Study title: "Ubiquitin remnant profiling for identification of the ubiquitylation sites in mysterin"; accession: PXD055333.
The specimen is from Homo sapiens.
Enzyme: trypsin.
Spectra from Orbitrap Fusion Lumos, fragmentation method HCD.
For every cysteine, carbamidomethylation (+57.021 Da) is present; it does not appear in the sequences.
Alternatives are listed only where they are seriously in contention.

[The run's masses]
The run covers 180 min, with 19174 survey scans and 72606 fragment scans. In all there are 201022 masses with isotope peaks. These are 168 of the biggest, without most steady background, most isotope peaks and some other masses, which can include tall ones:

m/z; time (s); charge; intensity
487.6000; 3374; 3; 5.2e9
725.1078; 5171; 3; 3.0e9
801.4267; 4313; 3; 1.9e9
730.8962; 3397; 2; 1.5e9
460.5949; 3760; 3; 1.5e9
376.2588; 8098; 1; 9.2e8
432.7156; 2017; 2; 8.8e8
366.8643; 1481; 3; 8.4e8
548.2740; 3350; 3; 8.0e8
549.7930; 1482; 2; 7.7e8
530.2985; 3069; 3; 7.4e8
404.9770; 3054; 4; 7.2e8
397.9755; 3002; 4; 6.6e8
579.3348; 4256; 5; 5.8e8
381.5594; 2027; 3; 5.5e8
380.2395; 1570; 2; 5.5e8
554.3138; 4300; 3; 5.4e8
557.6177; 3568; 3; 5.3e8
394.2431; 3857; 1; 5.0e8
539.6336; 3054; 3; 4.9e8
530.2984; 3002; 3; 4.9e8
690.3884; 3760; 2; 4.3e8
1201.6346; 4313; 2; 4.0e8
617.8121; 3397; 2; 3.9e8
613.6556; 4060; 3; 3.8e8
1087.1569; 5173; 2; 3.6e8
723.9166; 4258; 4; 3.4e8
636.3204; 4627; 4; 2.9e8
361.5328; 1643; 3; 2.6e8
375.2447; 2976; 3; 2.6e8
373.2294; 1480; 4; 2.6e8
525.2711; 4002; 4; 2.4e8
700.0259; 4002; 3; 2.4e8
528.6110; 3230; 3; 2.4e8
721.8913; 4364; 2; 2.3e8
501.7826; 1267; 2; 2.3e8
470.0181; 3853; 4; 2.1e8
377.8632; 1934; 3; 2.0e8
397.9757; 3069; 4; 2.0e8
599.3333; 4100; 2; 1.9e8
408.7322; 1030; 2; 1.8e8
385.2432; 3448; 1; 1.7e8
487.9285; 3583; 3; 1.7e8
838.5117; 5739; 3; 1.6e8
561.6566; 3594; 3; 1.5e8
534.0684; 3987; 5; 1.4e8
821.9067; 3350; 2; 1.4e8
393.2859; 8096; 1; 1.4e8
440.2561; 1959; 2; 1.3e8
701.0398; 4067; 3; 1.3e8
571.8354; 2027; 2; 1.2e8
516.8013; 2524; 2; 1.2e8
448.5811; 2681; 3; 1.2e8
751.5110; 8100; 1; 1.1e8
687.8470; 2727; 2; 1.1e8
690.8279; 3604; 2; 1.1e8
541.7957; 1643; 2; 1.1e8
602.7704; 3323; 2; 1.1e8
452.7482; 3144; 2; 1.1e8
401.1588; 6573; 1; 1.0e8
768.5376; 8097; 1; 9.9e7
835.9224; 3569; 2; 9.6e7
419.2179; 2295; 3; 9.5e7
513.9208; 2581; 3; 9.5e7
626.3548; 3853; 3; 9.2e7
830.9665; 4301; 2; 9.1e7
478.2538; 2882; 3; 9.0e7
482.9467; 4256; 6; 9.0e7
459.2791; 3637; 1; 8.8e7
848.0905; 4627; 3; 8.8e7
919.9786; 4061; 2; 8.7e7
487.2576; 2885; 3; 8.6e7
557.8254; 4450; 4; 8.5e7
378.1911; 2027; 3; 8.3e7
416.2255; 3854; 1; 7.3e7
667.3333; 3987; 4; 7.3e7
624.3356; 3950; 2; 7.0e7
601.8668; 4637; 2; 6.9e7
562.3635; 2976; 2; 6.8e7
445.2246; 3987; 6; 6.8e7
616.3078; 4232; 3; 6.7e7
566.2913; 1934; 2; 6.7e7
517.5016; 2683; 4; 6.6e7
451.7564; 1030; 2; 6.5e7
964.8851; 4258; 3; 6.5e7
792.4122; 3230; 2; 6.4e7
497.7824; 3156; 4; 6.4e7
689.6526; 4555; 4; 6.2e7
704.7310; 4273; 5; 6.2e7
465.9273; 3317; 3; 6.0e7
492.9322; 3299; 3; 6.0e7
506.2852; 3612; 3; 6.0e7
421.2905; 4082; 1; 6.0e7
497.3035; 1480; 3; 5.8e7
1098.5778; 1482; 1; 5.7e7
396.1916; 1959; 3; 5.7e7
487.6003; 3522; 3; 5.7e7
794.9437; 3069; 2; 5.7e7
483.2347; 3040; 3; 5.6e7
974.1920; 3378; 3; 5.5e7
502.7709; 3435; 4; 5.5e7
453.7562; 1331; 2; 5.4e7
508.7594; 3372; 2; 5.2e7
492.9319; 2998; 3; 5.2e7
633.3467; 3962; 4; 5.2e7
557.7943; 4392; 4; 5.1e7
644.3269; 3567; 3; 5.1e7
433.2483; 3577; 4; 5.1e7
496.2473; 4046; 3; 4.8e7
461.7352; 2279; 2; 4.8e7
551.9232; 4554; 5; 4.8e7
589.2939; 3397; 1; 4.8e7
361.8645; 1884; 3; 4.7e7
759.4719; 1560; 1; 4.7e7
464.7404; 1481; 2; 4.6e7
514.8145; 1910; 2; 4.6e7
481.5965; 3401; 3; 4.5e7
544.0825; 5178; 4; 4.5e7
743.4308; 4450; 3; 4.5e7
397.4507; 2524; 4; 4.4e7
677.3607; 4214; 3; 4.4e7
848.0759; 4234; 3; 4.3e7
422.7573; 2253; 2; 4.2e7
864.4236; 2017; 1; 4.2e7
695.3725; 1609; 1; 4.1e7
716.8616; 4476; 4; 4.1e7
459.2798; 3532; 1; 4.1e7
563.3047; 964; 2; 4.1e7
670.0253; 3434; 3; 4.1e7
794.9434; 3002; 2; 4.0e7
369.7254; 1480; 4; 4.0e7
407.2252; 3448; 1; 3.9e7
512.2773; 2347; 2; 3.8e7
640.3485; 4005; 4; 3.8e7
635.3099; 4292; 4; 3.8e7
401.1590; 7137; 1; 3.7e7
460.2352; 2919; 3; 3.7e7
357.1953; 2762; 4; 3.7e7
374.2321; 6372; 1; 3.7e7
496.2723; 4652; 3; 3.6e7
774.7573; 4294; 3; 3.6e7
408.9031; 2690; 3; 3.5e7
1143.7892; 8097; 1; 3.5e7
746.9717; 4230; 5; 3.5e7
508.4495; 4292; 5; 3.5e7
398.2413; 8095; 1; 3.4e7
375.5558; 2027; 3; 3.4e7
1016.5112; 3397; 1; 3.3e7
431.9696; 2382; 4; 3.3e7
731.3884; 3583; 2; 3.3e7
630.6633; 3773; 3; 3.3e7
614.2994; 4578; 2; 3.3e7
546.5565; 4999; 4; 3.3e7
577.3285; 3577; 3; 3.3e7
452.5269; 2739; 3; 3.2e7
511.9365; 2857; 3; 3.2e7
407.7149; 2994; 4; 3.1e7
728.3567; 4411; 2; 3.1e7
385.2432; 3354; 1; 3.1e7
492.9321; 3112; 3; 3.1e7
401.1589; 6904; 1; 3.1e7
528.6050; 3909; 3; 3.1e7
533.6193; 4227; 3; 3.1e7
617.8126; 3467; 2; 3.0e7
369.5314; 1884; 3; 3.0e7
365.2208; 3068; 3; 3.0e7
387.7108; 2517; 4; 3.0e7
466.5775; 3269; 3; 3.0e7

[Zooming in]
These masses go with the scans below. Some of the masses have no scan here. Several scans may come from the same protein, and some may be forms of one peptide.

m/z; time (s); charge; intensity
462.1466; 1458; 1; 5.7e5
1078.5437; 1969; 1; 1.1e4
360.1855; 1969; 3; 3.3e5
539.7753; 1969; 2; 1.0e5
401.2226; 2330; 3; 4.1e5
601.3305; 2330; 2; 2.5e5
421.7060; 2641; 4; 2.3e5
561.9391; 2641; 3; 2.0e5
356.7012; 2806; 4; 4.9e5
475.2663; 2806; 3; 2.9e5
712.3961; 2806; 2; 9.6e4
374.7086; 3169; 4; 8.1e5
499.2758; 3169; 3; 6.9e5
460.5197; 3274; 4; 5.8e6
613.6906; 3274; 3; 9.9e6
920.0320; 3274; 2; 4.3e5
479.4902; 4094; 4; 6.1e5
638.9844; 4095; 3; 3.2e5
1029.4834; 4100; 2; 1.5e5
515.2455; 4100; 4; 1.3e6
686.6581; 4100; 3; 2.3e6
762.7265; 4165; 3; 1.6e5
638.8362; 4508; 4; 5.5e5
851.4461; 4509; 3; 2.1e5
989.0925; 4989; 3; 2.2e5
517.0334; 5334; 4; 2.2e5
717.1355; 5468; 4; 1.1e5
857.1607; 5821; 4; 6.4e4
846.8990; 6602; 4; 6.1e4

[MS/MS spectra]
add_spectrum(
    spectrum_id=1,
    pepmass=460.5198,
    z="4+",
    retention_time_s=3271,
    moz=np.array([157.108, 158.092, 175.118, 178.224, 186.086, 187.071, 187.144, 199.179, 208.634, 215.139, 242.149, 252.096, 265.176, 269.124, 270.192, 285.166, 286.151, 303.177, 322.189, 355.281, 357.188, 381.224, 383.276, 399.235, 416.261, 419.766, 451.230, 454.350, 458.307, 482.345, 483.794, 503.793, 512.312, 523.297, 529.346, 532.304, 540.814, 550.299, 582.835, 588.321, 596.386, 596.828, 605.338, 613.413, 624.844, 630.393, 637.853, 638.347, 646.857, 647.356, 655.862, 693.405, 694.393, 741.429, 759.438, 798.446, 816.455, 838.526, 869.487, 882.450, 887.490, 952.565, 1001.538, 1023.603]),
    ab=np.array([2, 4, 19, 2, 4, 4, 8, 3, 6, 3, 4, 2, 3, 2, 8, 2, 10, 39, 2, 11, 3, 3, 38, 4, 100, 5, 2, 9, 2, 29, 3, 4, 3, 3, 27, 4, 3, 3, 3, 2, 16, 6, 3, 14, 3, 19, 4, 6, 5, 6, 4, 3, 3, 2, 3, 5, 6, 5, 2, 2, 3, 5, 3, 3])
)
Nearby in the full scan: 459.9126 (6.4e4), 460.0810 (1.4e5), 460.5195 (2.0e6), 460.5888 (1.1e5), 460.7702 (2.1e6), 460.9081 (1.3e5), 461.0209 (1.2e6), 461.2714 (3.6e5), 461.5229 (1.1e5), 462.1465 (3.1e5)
Assignment: RLIVNK[+114.0429]NAGETLLQR [high, 99%]
Source protein: BCL-6 corepressor-like protein 1 (BCORL1, Q5H9F3) (or a close relative)
Assignments:
175.118,y1
303.177,y2
416.261,y3
208.634,y3²⁺
529.346,y4
265.176,y4²⁺
630.393,y5
759.438,y6
816.455,y7
887.490,y8
1001.538,y9
270.192,b2
383.276,b3
482.345,b4
596.386,b5
838.526,b6
419.766,b6²⁺
952.565,b7
1023.603,b8
540.814,b9²⁺
605.338,b10²⁺
655.862,b11²⁺
157.108,y1-H2O
158.092,y1-NH3
285.166,y2-H2O
286.151,y2-NH3
399.235,y3-NH3
741.429,y6-H2O
798.446,y7-H2O
869.487,y8-H2O
503.793,b8-NH3²⁺
532.304,b9-NH3²⁺
596.828,b10-NH3²⁺
646.857,b11-H2O²⁺
355.281,a3
454.350,a4
186.086,internal-NA
187.071,internal-GE
187.144,internal-TL-CO
215.139,internal-TL
242.149,internal-LQ
357.188,internal-NK[+114.0429]
647.356,b11-H2O²⁺ isotope

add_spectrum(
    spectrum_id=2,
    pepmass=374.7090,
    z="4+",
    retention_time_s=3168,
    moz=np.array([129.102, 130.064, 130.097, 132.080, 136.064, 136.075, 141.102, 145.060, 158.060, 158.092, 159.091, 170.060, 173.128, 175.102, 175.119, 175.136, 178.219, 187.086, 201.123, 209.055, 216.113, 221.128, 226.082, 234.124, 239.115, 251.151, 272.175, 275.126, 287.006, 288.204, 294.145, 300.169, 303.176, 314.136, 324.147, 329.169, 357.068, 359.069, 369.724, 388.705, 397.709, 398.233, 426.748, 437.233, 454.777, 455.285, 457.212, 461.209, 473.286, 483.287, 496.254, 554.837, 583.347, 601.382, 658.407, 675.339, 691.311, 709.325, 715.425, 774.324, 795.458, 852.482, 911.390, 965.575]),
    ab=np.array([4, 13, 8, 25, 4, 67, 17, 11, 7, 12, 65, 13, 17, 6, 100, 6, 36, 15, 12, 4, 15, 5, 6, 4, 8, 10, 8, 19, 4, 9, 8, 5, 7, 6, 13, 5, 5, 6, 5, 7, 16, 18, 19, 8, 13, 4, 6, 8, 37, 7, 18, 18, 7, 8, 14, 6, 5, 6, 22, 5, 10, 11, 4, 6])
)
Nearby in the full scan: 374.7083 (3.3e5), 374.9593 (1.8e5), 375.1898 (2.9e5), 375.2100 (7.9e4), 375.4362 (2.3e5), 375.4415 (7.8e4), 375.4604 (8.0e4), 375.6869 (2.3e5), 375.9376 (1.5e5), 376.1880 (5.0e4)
Assignment: SGWSLLHK[+114.0429]GIQR [high, 99%]
Source protein: Rabankyrin-5 (ANKFY1, Q9P2R3)
Assignments:
175.119,y1
303.176,y2
473.286,y4
715.425,y5
852.482,y6
426.748,y6²⁺
965.575,y7
483.287,y7²⁺
583.347,y9²⁺
145.060,b2
158.092,y1-NH3
159.091,imm(W)

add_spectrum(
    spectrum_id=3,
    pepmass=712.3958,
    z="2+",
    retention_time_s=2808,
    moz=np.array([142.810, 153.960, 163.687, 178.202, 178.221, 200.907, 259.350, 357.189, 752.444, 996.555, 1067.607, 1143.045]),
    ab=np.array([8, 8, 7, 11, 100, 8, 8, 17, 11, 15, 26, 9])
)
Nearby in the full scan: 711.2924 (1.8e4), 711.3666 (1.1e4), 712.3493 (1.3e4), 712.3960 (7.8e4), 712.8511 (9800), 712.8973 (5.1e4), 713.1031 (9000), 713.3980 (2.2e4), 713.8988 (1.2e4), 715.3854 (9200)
Assignment: NK[+114.0429]AMINLHIQK [fairly high, 90%]
Source protein: CDGSH iron-sulfur domain-containing protein 1 (CISD1, Q9NZ45)
Assignments:
752.444,y6
996.555,y8
1067.607,y9
357.189,b2

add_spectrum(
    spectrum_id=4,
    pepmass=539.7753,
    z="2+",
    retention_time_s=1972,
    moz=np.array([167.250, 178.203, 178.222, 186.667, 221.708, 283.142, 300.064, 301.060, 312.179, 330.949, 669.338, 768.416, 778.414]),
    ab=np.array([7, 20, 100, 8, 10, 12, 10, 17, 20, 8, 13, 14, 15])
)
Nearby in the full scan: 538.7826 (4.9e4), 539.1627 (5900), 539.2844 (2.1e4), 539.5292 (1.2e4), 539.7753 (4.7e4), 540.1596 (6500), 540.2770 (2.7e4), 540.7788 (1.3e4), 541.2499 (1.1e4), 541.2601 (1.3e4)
Assignment: FYVK[+114.0429]DHR [high, 99%]
Source protein: CDGSH iron-sulfur domain-containing protein 1 (CISD1, Q9NZ45)
Assignments:
312.179,y2
669.338,y4
768.416,y5
283.142,a2

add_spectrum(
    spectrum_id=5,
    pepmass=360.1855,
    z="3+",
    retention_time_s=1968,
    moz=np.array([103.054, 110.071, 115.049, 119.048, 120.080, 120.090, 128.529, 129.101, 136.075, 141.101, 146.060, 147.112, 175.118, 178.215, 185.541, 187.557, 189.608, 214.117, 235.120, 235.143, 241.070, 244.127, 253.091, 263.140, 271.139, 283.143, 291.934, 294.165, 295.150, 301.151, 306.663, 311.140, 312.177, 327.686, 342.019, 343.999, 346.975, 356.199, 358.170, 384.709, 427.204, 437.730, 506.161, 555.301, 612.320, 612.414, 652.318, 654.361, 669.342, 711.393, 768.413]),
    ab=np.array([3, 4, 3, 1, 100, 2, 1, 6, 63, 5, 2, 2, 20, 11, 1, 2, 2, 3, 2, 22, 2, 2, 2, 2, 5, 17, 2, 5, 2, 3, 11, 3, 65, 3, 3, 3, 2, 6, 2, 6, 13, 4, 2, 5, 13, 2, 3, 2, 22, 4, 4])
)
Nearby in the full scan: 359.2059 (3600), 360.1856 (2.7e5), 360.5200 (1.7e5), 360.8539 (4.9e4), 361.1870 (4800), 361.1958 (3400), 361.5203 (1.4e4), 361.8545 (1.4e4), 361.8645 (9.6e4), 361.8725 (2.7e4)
Same neutral mass as scan 4, at another charge and at about the same time. Recurring here: that scan's y2, y4 and y5.
Assignment: FYVK[+114.0429]DHR [high, 99%]
Source protein: CDGSH iron-sulfur domain-containing protein 1 (CISD1, Q9NZ45)
Assignments:
175.118,y1
312.177,y2
427.204,y3
669.342,y4
768.413,y5
384.709,y5²⁺
311.140,b2
294.165,y2-H2O
295.150,y2-NH3
652.318,y4-NH3
283.143,a2
235.143,internal-YV-CO
253.091,internal-DH
263.140,internal-YV
358.170,internal-K[+114.0429]D
110.071,imm(H)
120.080,imm(F)
136.075,imm(Y)

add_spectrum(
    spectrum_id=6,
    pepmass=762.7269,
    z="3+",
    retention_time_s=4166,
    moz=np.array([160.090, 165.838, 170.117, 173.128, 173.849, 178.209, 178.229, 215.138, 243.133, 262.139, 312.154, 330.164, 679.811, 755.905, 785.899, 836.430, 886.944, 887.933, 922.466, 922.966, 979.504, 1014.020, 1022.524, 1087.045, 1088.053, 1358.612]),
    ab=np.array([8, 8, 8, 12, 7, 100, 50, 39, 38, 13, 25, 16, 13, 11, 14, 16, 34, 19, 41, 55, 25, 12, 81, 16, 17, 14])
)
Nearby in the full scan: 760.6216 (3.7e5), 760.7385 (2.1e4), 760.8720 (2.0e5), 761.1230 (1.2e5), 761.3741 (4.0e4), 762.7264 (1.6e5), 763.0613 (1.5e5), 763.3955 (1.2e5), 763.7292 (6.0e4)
Assignment: LESIATTLVSHK[+114.0429]ADVDMVDK [medium, 80%]; else LESIATTLVSHKADVDMVDK[+114.0429] [very low, 10%]
The doubt is over which residue is modified.
Source protein: Rabankyrin-5 (ANKFY1, Q9P2R3)
Assignments for the first candidate:
262.139,y2
1358.612,y11
679.811,y11²⁺
785.899,y13²⁺
836.430,y14²⁺
886.944,y15²⁺
922.466,y16²⁺
1022.524,y18²⁺
1087.045,y19²⁺
243.133,b2
330.164,b3
1014.020,y18-NH3²⁺
312.154,b3-H2O
215.138,a2
922.966,y16²⁺ isotope

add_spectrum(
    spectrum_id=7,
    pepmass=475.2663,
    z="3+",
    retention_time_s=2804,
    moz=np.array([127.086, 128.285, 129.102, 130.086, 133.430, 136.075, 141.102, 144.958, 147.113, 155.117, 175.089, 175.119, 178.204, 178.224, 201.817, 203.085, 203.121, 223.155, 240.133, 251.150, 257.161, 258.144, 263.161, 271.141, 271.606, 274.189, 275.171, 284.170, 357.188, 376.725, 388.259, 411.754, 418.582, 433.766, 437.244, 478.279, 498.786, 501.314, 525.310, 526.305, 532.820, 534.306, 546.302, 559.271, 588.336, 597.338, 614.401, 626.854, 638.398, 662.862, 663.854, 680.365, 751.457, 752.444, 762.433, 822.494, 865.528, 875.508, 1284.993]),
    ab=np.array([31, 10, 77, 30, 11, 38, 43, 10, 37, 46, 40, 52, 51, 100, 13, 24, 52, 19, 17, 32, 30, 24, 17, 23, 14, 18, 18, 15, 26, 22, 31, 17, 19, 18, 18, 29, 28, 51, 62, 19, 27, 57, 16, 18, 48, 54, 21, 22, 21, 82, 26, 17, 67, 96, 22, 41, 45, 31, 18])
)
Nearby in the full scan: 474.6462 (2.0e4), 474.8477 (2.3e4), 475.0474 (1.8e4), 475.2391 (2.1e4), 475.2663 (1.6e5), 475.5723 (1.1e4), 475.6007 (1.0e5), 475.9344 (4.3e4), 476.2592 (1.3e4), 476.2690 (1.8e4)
Assignment: NK[+114.0429]AMINLHIQK [high, 99%]
Source protein: CDGSH iron-sulfur domain-containing protein 1 (CISD1, Q9NZ45)
Assignments:
147.113,y1
275.171,y2
388.259,y3
525.310,y4
263.161,y4²⁺
638.398,y5
752.444,y6
376.725,y6²⁺
865.528,y7
498.786,y8²⁺
534.306,y9²⁺
357.188,b2
559.271,b4
129.102,y1-H2O
130.086,y1-NH3
257.161,y2-H2O
258.144,y2-NH3
478.279,internal-INLH

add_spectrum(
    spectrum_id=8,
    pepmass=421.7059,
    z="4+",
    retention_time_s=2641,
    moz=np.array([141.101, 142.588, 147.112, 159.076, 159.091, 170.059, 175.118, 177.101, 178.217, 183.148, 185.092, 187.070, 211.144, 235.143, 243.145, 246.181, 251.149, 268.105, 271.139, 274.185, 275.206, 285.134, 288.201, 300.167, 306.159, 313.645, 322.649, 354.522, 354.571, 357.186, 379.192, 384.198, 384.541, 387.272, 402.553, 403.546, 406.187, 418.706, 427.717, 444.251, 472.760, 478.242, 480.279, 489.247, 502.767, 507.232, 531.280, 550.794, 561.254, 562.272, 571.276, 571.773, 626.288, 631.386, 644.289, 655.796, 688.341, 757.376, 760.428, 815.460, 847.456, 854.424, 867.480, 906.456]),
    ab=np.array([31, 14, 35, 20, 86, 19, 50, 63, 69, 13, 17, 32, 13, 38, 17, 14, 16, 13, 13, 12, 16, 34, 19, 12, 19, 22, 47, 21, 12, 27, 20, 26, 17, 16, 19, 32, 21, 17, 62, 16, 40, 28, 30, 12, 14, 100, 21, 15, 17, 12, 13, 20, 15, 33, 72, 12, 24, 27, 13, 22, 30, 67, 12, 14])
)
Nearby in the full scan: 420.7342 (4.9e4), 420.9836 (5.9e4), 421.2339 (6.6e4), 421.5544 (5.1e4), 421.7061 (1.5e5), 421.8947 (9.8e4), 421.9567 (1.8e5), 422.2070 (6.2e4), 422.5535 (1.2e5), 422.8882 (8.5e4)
Assignment: NK[+114.0429]WGETPLHTACR [high, 99%]
Source protein: Rabankyrin-5 (ANKFY1, Q9P2R3)
Assignments:
175.118,y1
406.187,y3
507.232,y4
644.289,y5
322.649,y5²⁺
757.376,y6
379.192,y6²⁺
854.424,y7
427.717,y7²⁺
478.242,y8²⁺
571.276,y10²⁺
357.186,b2
626.288,y5-H2O
313.645,y5-H2O²⁺
418.706,y7-H2O²⁺
562.272,y10-H2O²⁺
655.796,y11-NH3²⁺
159.076,internal-GE-CO
183.148,internal-PL-CO
187.070,internal-GE
211.144,internal-PL
251.149,internal-LH
159.091,imm(W)

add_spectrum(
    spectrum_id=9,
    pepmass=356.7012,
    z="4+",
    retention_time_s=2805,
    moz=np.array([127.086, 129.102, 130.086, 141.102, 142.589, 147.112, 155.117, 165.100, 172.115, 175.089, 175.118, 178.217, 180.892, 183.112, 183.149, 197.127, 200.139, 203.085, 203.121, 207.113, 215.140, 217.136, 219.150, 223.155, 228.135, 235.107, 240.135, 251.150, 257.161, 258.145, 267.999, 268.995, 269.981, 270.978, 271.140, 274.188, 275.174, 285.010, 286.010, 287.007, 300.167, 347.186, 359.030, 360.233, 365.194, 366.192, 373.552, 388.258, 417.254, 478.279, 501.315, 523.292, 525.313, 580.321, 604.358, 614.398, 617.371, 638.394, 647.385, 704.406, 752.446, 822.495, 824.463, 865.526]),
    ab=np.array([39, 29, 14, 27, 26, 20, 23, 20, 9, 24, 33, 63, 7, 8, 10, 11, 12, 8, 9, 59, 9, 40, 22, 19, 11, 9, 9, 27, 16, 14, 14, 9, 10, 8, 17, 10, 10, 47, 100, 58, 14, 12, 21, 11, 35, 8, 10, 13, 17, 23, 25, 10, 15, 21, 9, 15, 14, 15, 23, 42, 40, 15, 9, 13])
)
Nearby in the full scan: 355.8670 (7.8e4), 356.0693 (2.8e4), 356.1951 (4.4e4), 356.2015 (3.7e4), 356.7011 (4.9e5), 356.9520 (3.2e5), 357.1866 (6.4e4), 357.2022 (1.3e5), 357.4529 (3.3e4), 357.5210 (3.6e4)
The same neutral mass as scan 7, in a different charge state and at about the same time. Recurring here: that scan's y1, y2, y3, y4, y5, y6 and y7.
Assignment: NK[+114.0429]AMINLHIQK [fairly high, 90%]
Source protein: CDGSH iron-sulfur domain-containing protein 1 (CISD1, Q9NZ45)
Assignments:
147.112,y1
275.174,y2
388.258,y3
525.313,y4
638.394,y5
752.446,y6
865.526,y7
129.102,y1-H2O
130.086,y1-NH3
257.161,y2-H2O
258.145,y2-NH3

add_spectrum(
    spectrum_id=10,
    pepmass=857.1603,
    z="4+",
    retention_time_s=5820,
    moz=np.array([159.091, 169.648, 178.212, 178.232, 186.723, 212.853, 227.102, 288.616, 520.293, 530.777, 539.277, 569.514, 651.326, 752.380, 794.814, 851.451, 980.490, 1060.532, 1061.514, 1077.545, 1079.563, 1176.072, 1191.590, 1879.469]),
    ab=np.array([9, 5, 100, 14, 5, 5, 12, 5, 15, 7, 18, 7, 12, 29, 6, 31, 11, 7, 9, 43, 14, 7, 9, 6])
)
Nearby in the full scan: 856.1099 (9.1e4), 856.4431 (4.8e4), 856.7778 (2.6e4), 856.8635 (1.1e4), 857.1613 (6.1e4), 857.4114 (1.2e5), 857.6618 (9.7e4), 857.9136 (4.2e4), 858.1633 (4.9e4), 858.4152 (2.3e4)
Assignment: SDSWSLANLSSTK[+114.0429]ELDLSDANPEVTMTMLR [low, 60%]; else anything else [low, 40%]
Source protein: Rabankyrin-5 (ANKFY1, Q9P2R3), if the peptide is right
Assignments:
520.293,y4
752.380,y6
851.451,y7
980.490,y8
1077.545,y9
539.277,y9²⁺
1191.590,y10
227.102,internal-PE
159.091,imm(W)

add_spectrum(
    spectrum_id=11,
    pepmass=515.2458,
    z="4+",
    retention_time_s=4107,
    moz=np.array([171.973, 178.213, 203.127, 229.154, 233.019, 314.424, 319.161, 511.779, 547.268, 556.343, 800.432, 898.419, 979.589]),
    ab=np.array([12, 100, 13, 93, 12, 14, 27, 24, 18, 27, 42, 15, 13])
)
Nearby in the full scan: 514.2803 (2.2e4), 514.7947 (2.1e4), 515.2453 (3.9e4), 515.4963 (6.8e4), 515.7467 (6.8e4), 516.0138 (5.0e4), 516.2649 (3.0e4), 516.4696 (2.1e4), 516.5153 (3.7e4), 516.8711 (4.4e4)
Assignment: DNPK[+114.0429]IVHAFDMEDLGDK [low, 60%]; else anything else [low, 40%]
Source protein: CDGSH iron-sulfur domain-containing protein 1 (CISD1, Q9NZ45), if the peptide is right
Assignments:
319.161,y3
547.268,y5

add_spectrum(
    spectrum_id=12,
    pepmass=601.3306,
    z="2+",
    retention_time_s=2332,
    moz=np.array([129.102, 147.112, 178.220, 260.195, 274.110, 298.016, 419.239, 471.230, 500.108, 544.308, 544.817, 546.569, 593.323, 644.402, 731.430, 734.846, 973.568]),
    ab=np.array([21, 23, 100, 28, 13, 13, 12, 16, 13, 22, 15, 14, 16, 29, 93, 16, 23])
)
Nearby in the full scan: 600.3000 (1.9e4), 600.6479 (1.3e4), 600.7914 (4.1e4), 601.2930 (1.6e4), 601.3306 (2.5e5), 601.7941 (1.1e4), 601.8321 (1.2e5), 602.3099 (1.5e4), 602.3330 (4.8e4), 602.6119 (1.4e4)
Assignment: NNK[+114.0429]SAEAILK [high, 99%]
Source protein: Rabankyrin-5 (ANKFY1, Q9P2R3)
Assignments:
147.112,y1
260.195,y2
644.402,y6
731.430,y7
973.568,y8
544.308,y9²⁺
471.230,b3
129.102,y1-H2O

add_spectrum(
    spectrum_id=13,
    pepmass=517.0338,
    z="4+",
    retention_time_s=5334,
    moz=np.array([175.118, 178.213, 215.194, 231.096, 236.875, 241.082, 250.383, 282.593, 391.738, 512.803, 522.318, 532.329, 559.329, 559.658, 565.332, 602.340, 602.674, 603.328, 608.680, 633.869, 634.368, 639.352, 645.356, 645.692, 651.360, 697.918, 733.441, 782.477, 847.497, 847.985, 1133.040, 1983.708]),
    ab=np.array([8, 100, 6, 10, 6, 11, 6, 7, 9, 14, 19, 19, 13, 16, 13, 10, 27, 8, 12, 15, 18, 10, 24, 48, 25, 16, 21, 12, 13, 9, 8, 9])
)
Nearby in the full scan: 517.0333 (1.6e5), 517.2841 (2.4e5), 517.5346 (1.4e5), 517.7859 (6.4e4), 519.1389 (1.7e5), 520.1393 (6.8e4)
Assignment: [+42.0106]-AEEEVAKLEK[+114.0429]HLMLLR [fairly high, 90%]; else [+42.0106]-AEEEVAK[+114.0429]LEKHLMLLR [very low, 5%]
The doubt is over which residue is modified.
Source protein: Rabankyrin-5 (ANKFY1, Q9P2R3)
Assignments for the first candidate:
175.118,y1
532.329,y4
782.477,y6
391.738,y6²⁺
512.803,y7²⁺
633.869,y9²⁺
697.918,y10²⁺
733.441,y11²⁺
522.318,y12³⁺
847.497,y13²⁺
565.332,y13³⁺
651.360,y15³⁺
634.368,y9²⁺ isotope

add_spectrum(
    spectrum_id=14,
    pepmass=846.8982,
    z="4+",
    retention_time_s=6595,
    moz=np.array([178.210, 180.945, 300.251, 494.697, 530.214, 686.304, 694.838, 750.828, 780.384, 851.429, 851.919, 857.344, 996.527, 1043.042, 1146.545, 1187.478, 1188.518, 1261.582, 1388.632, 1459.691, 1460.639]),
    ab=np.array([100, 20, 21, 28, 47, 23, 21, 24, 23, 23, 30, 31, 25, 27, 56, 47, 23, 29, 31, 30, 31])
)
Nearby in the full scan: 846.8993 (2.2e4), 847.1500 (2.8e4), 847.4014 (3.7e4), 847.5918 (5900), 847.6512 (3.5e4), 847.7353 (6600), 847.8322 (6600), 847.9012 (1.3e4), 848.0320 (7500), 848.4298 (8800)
Assignment: HSADVMSEMAQIAEALLQAGANPNMQDSK[+114.0429]GR [fairly high, 90%]
Source protein: Rabankyrin-5 (ANKFY1, Q9P2R3)
Assignments:
1388.632,y12
857.344,b8
494.697,b9²⁺
530.214,b10²⁺
1187.478,b11
686.304,b13²⁺
750.828,b14²⁺

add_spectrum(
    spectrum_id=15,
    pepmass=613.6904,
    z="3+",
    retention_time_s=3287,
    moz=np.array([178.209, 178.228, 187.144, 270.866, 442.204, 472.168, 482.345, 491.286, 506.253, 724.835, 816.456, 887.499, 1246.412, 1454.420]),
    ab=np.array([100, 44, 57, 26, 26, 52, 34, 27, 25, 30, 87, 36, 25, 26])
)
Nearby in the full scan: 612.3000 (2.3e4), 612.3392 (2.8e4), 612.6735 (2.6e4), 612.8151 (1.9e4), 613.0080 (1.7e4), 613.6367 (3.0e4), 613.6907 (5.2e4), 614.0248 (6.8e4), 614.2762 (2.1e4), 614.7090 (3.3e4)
The same neutral mass as scan 1, at another charge and at about the same time. The peaks in common include that scan's b4, y7 and y8.
Assignment: RLIVNK[+114.0429]NAGETLLQR [low, 60%]; else anything else [low, 40%]
Source protein: BCL-6 corepressor-like protein 1 (BCORL1, Q5H9F3) (or a close relative), if the peptide is right
Assignments:
816.456,y7
887.499,y8
482.345,b4

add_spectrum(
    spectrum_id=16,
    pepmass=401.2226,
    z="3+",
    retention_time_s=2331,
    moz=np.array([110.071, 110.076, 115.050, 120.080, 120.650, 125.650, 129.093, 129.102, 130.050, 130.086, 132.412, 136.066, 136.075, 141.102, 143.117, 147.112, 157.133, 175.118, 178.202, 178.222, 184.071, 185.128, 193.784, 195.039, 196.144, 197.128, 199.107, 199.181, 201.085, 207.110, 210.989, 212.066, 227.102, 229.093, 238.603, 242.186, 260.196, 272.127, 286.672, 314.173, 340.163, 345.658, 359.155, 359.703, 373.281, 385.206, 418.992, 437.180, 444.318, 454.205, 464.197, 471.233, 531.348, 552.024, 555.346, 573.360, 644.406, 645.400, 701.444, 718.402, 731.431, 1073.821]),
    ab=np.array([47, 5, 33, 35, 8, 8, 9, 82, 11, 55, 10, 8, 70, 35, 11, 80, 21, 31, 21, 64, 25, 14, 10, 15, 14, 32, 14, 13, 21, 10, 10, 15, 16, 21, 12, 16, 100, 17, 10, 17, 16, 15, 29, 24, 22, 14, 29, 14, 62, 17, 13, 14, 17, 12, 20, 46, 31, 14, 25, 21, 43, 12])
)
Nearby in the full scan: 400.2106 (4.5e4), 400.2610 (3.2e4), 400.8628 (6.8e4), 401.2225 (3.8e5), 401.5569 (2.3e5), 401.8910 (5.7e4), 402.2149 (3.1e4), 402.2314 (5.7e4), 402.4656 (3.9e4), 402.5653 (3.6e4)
The same neutral mass as scan 12, in a different charge state and at about the same time. Shared peaks include scan 12's b3, y1, y2 and y7.
Assignment: NNK[+114.0429]SAEAILK [high, 99%]
Source protein: Rabankyrin-5 (ANKFY1, Q9P2R3)
Assignments:
147.112,y1
260.196,y2
373.281,y3
444.318,y4
573.360,y5
731.431,y7
229.093,b2
471.233,b3
129.102,y1-H2O
130.086,y1-NH3
242.186,y2-H2O
555.346,y5-H2O
212.066,b2-NH3
454.205,b3-NH3
314.173,internal-EAI
359.155,internal-SAEA
385.206,internal-AEAI

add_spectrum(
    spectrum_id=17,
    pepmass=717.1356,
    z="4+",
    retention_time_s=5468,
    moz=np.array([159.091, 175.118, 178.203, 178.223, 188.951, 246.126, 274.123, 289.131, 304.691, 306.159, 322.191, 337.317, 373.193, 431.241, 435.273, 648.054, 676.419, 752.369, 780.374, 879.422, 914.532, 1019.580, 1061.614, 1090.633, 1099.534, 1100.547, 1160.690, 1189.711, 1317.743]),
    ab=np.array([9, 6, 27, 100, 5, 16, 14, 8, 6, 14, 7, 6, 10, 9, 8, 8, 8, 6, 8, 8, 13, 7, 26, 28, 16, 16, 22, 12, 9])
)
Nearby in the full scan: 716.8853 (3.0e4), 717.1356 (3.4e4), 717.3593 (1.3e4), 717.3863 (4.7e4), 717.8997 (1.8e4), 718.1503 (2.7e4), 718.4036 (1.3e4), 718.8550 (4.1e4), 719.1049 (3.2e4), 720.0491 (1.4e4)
Assignment: LGVNNNQGVNIFNYQVATK[+114.0429]QLLFR isolated at M+1 [fairly high, 90%]
Source protein: Rabankyrin-5 (ANKFY1, Q9P2R3)
Assignments:
175.118,y1
322.191,y2
435.273,y3
676.419,y5
1019.580,y7
1090.633,y8
1189.711,y9
1317.743,y10
780.374,b8-NH3
879.422,b9-NH3

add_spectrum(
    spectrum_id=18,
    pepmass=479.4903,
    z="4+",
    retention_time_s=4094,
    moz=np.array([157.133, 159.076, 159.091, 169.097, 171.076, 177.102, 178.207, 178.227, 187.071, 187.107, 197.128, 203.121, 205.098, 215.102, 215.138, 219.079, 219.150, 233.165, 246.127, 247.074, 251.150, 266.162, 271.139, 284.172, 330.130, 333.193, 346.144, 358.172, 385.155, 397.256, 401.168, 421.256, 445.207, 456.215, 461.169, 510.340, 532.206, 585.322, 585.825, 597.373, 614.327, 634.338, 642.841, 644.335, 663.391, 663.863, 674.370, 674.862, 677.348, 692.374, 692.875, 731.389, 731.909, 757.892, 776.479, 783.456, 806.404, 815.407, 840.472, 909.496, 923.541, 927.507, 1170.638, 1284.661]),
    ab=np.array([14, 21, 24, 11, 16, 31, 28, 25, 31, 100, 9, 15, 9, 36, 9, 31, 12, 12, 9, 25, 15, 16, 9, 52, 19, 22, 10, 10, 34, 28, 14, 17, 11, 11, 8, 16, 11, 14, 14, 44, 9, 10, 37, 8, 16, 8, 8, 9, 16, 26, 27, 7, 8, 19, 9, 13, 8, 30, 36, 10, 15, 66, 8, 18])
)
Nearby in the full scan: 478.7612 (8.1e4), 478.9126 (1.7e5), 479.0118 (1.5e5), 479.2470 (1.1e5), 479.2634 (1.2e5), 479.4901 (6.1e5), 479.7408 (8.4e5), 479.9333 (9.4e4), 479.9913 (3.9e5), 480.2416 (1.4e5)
Assignment: ADVDMVDK[+114.0429]SGWSLLHK [high, 99%]
Source protein: Rabankyrin-5 (ANKFY1, Q9P2R3)
Assignments:
284.172,y2
397.256,y3
510.340,y4
597.373,y5
783.456,y6
840.472,y7
927.507,y8
585.322,y9²⁺
1284.661,y10
642.841,y10²⁺
692.374,y11²⁺
757.892,y12²⁺
815.407,y13²⁺
187.071,b2
401.168,b4
532.206,b5
266.162,y2-H2O
909.496,y8-H2O
806.404,y13-H2O²⁺
159.076,a2
187.107,internal-DV-CO
215.102,internal-DV
219.079,internal-DM-CO
247.074,internal-DM
251.150,internal-LH
330.130,internal-DVD
346.144,internal-VDM
358.172,internal-DK[+114.0429]
445.207,internal-DK[+114.0429]S
461.169,internal-DVDM
159.091,imm(W)
585.825,y9²⁺ isotope
692.875,y11²⁺ isotope

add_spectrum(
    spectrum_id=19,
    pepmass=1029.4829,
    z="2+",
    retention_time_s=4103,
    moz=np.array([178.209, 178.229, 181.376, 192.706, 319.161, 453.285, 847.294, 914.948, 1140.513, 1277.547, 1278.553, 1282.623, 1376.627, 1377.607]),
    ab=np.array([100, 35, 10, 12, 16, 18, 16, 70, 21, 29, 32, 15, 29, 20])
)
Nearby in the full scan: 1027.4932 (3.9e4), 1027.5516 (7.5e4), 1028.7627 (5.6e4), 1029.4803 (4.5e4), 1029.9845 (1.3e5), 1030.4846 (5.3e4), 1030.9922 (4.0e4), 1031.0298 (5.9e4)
Assignment: DNPK[+114.0429]IVHAFDMEDLGDK [fairly high, 90%]
Source protein: CDGSH iron-sulfur domain-containing protein 1 (CISD1, Q9NZ45)
Assignments:
319.161,y3
1277.547,y11
1376.627,y12
914.948,y15²⁺
453.285,internal-PK[+114.0429]I
1278.553,y11 isotope

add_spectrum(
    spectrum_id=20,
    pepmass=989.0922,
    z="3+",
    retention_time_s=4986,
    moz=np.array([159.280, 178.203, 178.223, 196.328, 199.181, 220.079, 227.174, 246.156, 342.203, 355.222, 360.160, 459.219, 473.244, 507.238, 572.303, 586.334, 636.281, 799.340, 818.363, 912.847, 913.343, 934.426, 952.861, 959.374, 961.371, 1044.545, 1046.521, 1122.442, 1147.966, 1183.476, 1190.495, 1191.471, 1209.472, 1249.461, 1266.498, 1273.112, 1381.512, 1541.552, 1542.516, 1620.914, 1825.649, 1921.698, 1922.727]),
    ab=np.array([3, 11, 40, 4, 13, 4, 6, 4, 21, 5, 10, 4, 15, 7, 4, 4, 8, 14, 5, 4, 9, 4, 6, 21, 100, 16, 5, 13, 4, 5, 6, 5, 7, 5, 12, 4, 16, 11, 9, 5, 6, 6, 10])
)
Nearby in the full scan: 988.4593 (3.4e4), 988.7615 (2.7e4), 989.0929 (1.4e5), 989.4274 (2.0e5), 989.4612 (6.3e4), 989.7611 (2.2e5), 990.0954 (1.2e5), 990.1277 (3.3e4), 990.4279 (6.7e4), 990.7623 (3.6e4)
Assignment: LLDMLSK[+114.0429]EPPWCDGSYCYECTAR [high, 99%]
Source protein: Rabankyrin-5 (ANKFY1, Q9P2R3)
Assignments:
246.156,y2
507.238,y4
636.281,y5
799.340,y6
959.374,y7
1122.442,y8
1209.472,y9
1266.498,y10
1381.512,y11
1541.552,y12
912.847,y14²⁺
961.371,y15²⁺
1190.495,y18²⁺
227.174,b2
342.203,b3
473.244,b4
586.334,b5
1044.545,b8
1191.471,y9-H2O
1249.461,y10-NH3
952.861,y15-NH3²⁺
199.181,a2
360.160,internal-LDM
459.219,internal-SK[+114.0429]E
572.303,internal-LSK[+114.0429]E
913.343,y14²⁺ isotope

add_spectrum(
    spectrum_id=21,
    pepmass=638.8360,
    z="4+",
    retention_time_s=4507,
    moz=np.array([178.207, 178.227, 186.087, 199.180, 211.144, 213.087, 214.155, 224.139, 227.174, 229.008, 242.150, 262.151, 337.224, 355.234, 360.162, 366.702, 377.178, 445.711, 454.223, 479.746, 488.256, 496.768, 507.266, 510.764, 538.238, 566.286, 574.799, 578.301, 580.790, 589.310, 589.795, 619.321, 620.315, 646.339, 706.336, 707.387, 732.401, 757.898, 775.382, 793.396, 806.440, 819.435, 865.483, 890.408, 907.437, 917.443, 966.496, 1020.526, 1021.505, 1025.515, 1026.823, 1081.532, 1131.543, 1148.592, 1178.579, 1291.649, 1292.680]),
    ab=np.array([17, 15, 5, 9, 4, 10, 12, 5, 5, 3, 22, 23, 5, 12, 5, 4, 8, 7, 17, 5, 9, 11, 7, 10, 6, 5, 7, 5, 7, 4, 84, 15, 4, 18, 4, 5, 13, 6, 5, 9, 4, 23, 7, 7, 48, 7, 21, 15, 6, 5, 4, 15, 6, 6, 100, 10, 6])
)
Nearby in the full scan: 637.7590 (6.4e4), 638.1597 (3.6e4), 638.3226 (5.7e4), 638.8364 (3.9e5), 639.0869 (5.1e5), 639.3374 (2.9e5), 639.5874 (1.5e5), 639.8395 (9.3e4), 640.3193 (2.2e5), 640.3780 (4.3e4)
Assignment: ANALHATNNLQIIPDFSLK[+114.0429]DSR [high, 99%]
Source protein: Rabankyrin-5 (ANKFY1, Q9P2R3)
Assignments:
262.151,y2
377.178,y3
619.321,y4
732.401,y5
366.702,y5²⁺
819.435,y6
966.496,y7
1081.532,y8
1178.579,y9
589.795,y9²⁺
1291.649,y10
646.339,y10²⁺
186.087,b2
507.266,b5
578.301,b6
793.396,b8
907.437,b9
454.223,b9²⁺
1020.526,b10
510.764,b10²⁺
1148.592,b11
574.799,b11²⁺
580.790,y9-H2O²⁺
757.898,y12-H2O²⁺
775.382,b8-H2O
890.408,b9-NH3
445.711,b9-NH3²⁺
1131.543,b11-NH3
566.286,b11-NH3²⁺
199.180,internal-II-CO
211.144,internal-IP
213.087,internal-PD
214.155,internal-LQ-CO
227.174,internal-II
242.150,internal-LQ
355.234,internal-LQI

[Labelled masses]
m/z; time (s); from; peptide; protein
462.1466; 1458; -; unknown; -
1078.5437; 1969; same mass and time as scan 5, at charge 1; FYVK[+114.0429]DHR; CISD1
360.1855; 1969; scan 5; FYVK[+114.0429]DHR; CISD1
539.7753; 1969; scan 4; FYVK[+114.0429]DHR; CISD1
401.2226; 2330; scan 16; NNK[+114.0429]SAEAILK; ANKFY1
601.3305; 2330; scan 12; NNK[+114.0429]SAEAILK; ANKFY1
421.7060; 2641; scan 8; NK[+114.0429]WGETPLHTACR; ANKFY1
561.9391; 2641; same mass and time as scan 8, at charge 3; NK[+114.0429]WGETPLHTACR; ANKFY1
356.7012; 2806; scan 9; NK[+114.0429]AMINLHIQK; CISD1
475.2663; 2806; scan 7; NK[+114.0429]AMINLHIQK; CISD1
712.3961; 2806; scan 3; NK[+114.0429]AMINLHIQK; CISD1
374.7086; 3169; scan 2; SGWSLLHK[+114.0429]GIQR; ANKFY1
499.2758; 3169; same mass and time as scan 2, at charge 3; SGWSLLHK[+114.0429]GIQR; ANKFY1
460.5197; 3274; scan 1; RLIVNK[+114.0429]NAGETLLQR; BCORL1 (or a close relative)
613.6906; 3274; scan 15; RLIVNK[+114.0429]NAGETLLQR (uncertain); BCORL1 (or a close relative), if the peptide is right
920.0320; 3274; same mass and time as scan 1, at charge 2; RLIVNK[+114.0429]NAGETLLQR; BCORL1 (or a close relative)
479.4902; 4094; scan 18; ADVDMVDK[+114.0429]SGWSLLHK; ANKFY1
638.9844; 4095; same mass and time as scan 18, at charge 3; ADVDMVDK[+114.0429]SGWSLLHK; ANKFY1
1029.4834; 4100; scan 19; DNPK[+114.0429]IVHAFDMEDLGDK; CISD1
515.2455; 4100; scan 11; DNPK[+114.0429]IVHAFDMEDLGDK (uncertain); CISD1, if the peptide is right
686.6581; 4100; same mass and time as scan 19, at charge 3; DNPK[+114.0429]IVHAFDMEDLGDK; CISD1
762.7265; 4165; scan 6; LESIATTLVSHK[+114.0429]ADVDMVDK (site uncertain); ANKFY1
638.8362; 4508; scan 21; ANALHATNNLQIIPDFSLK[+114.0429]DSR; ANKFY1
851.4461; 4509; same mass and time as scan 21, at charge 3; ANALHATNNLQIIPDFSLK[+114.0429]DSR; ANKFY1
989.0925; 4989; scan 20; LLDMLSK[+114.0429]EPPWCDGSYCYECTAR; ANKFY1
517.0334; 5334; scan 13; [+42.0106]-AEEEVAKLEK[+114.0429]HLMLLR (site uncertain); ANKFY1
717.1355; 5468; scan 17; LGVNNNQGVNIFNYQVATK[+114.0429]QLLFR isolated at M+1; ANKFY1
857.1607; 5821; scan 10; SDSWSLANLSSTK[+114.0429]ELDLSDANPEVTMTMLR (uncertain); ANKFY1, if the peptide is right
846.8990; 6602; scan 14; HSADVMSEMAQIAEALLQAGANPNMQDSK[+114.0429]GR; ANKFY1

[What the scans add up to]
- Scans 2, 6, 8, 12, 13, 14, 16, 17, 18, 20 and 21: 10 peptides of Rabankyrin-5 (ANKFY1, Q9P2R3). These scans cover residues 2-17, 268-299, 338-368, 488-500, 567-588, 849-858 and 1070-1116 of its 1169 residues. Scan 10 may belong here too.
- Scans 3, 4, 5, 7, 9 and 19: 3 peptides of CDGSH iron-sulfur domain-containing protein 1 (CISD1, Q9NZ45). These scans cover residues 34-68 of its 108 residues. Scan 11 may belong here too.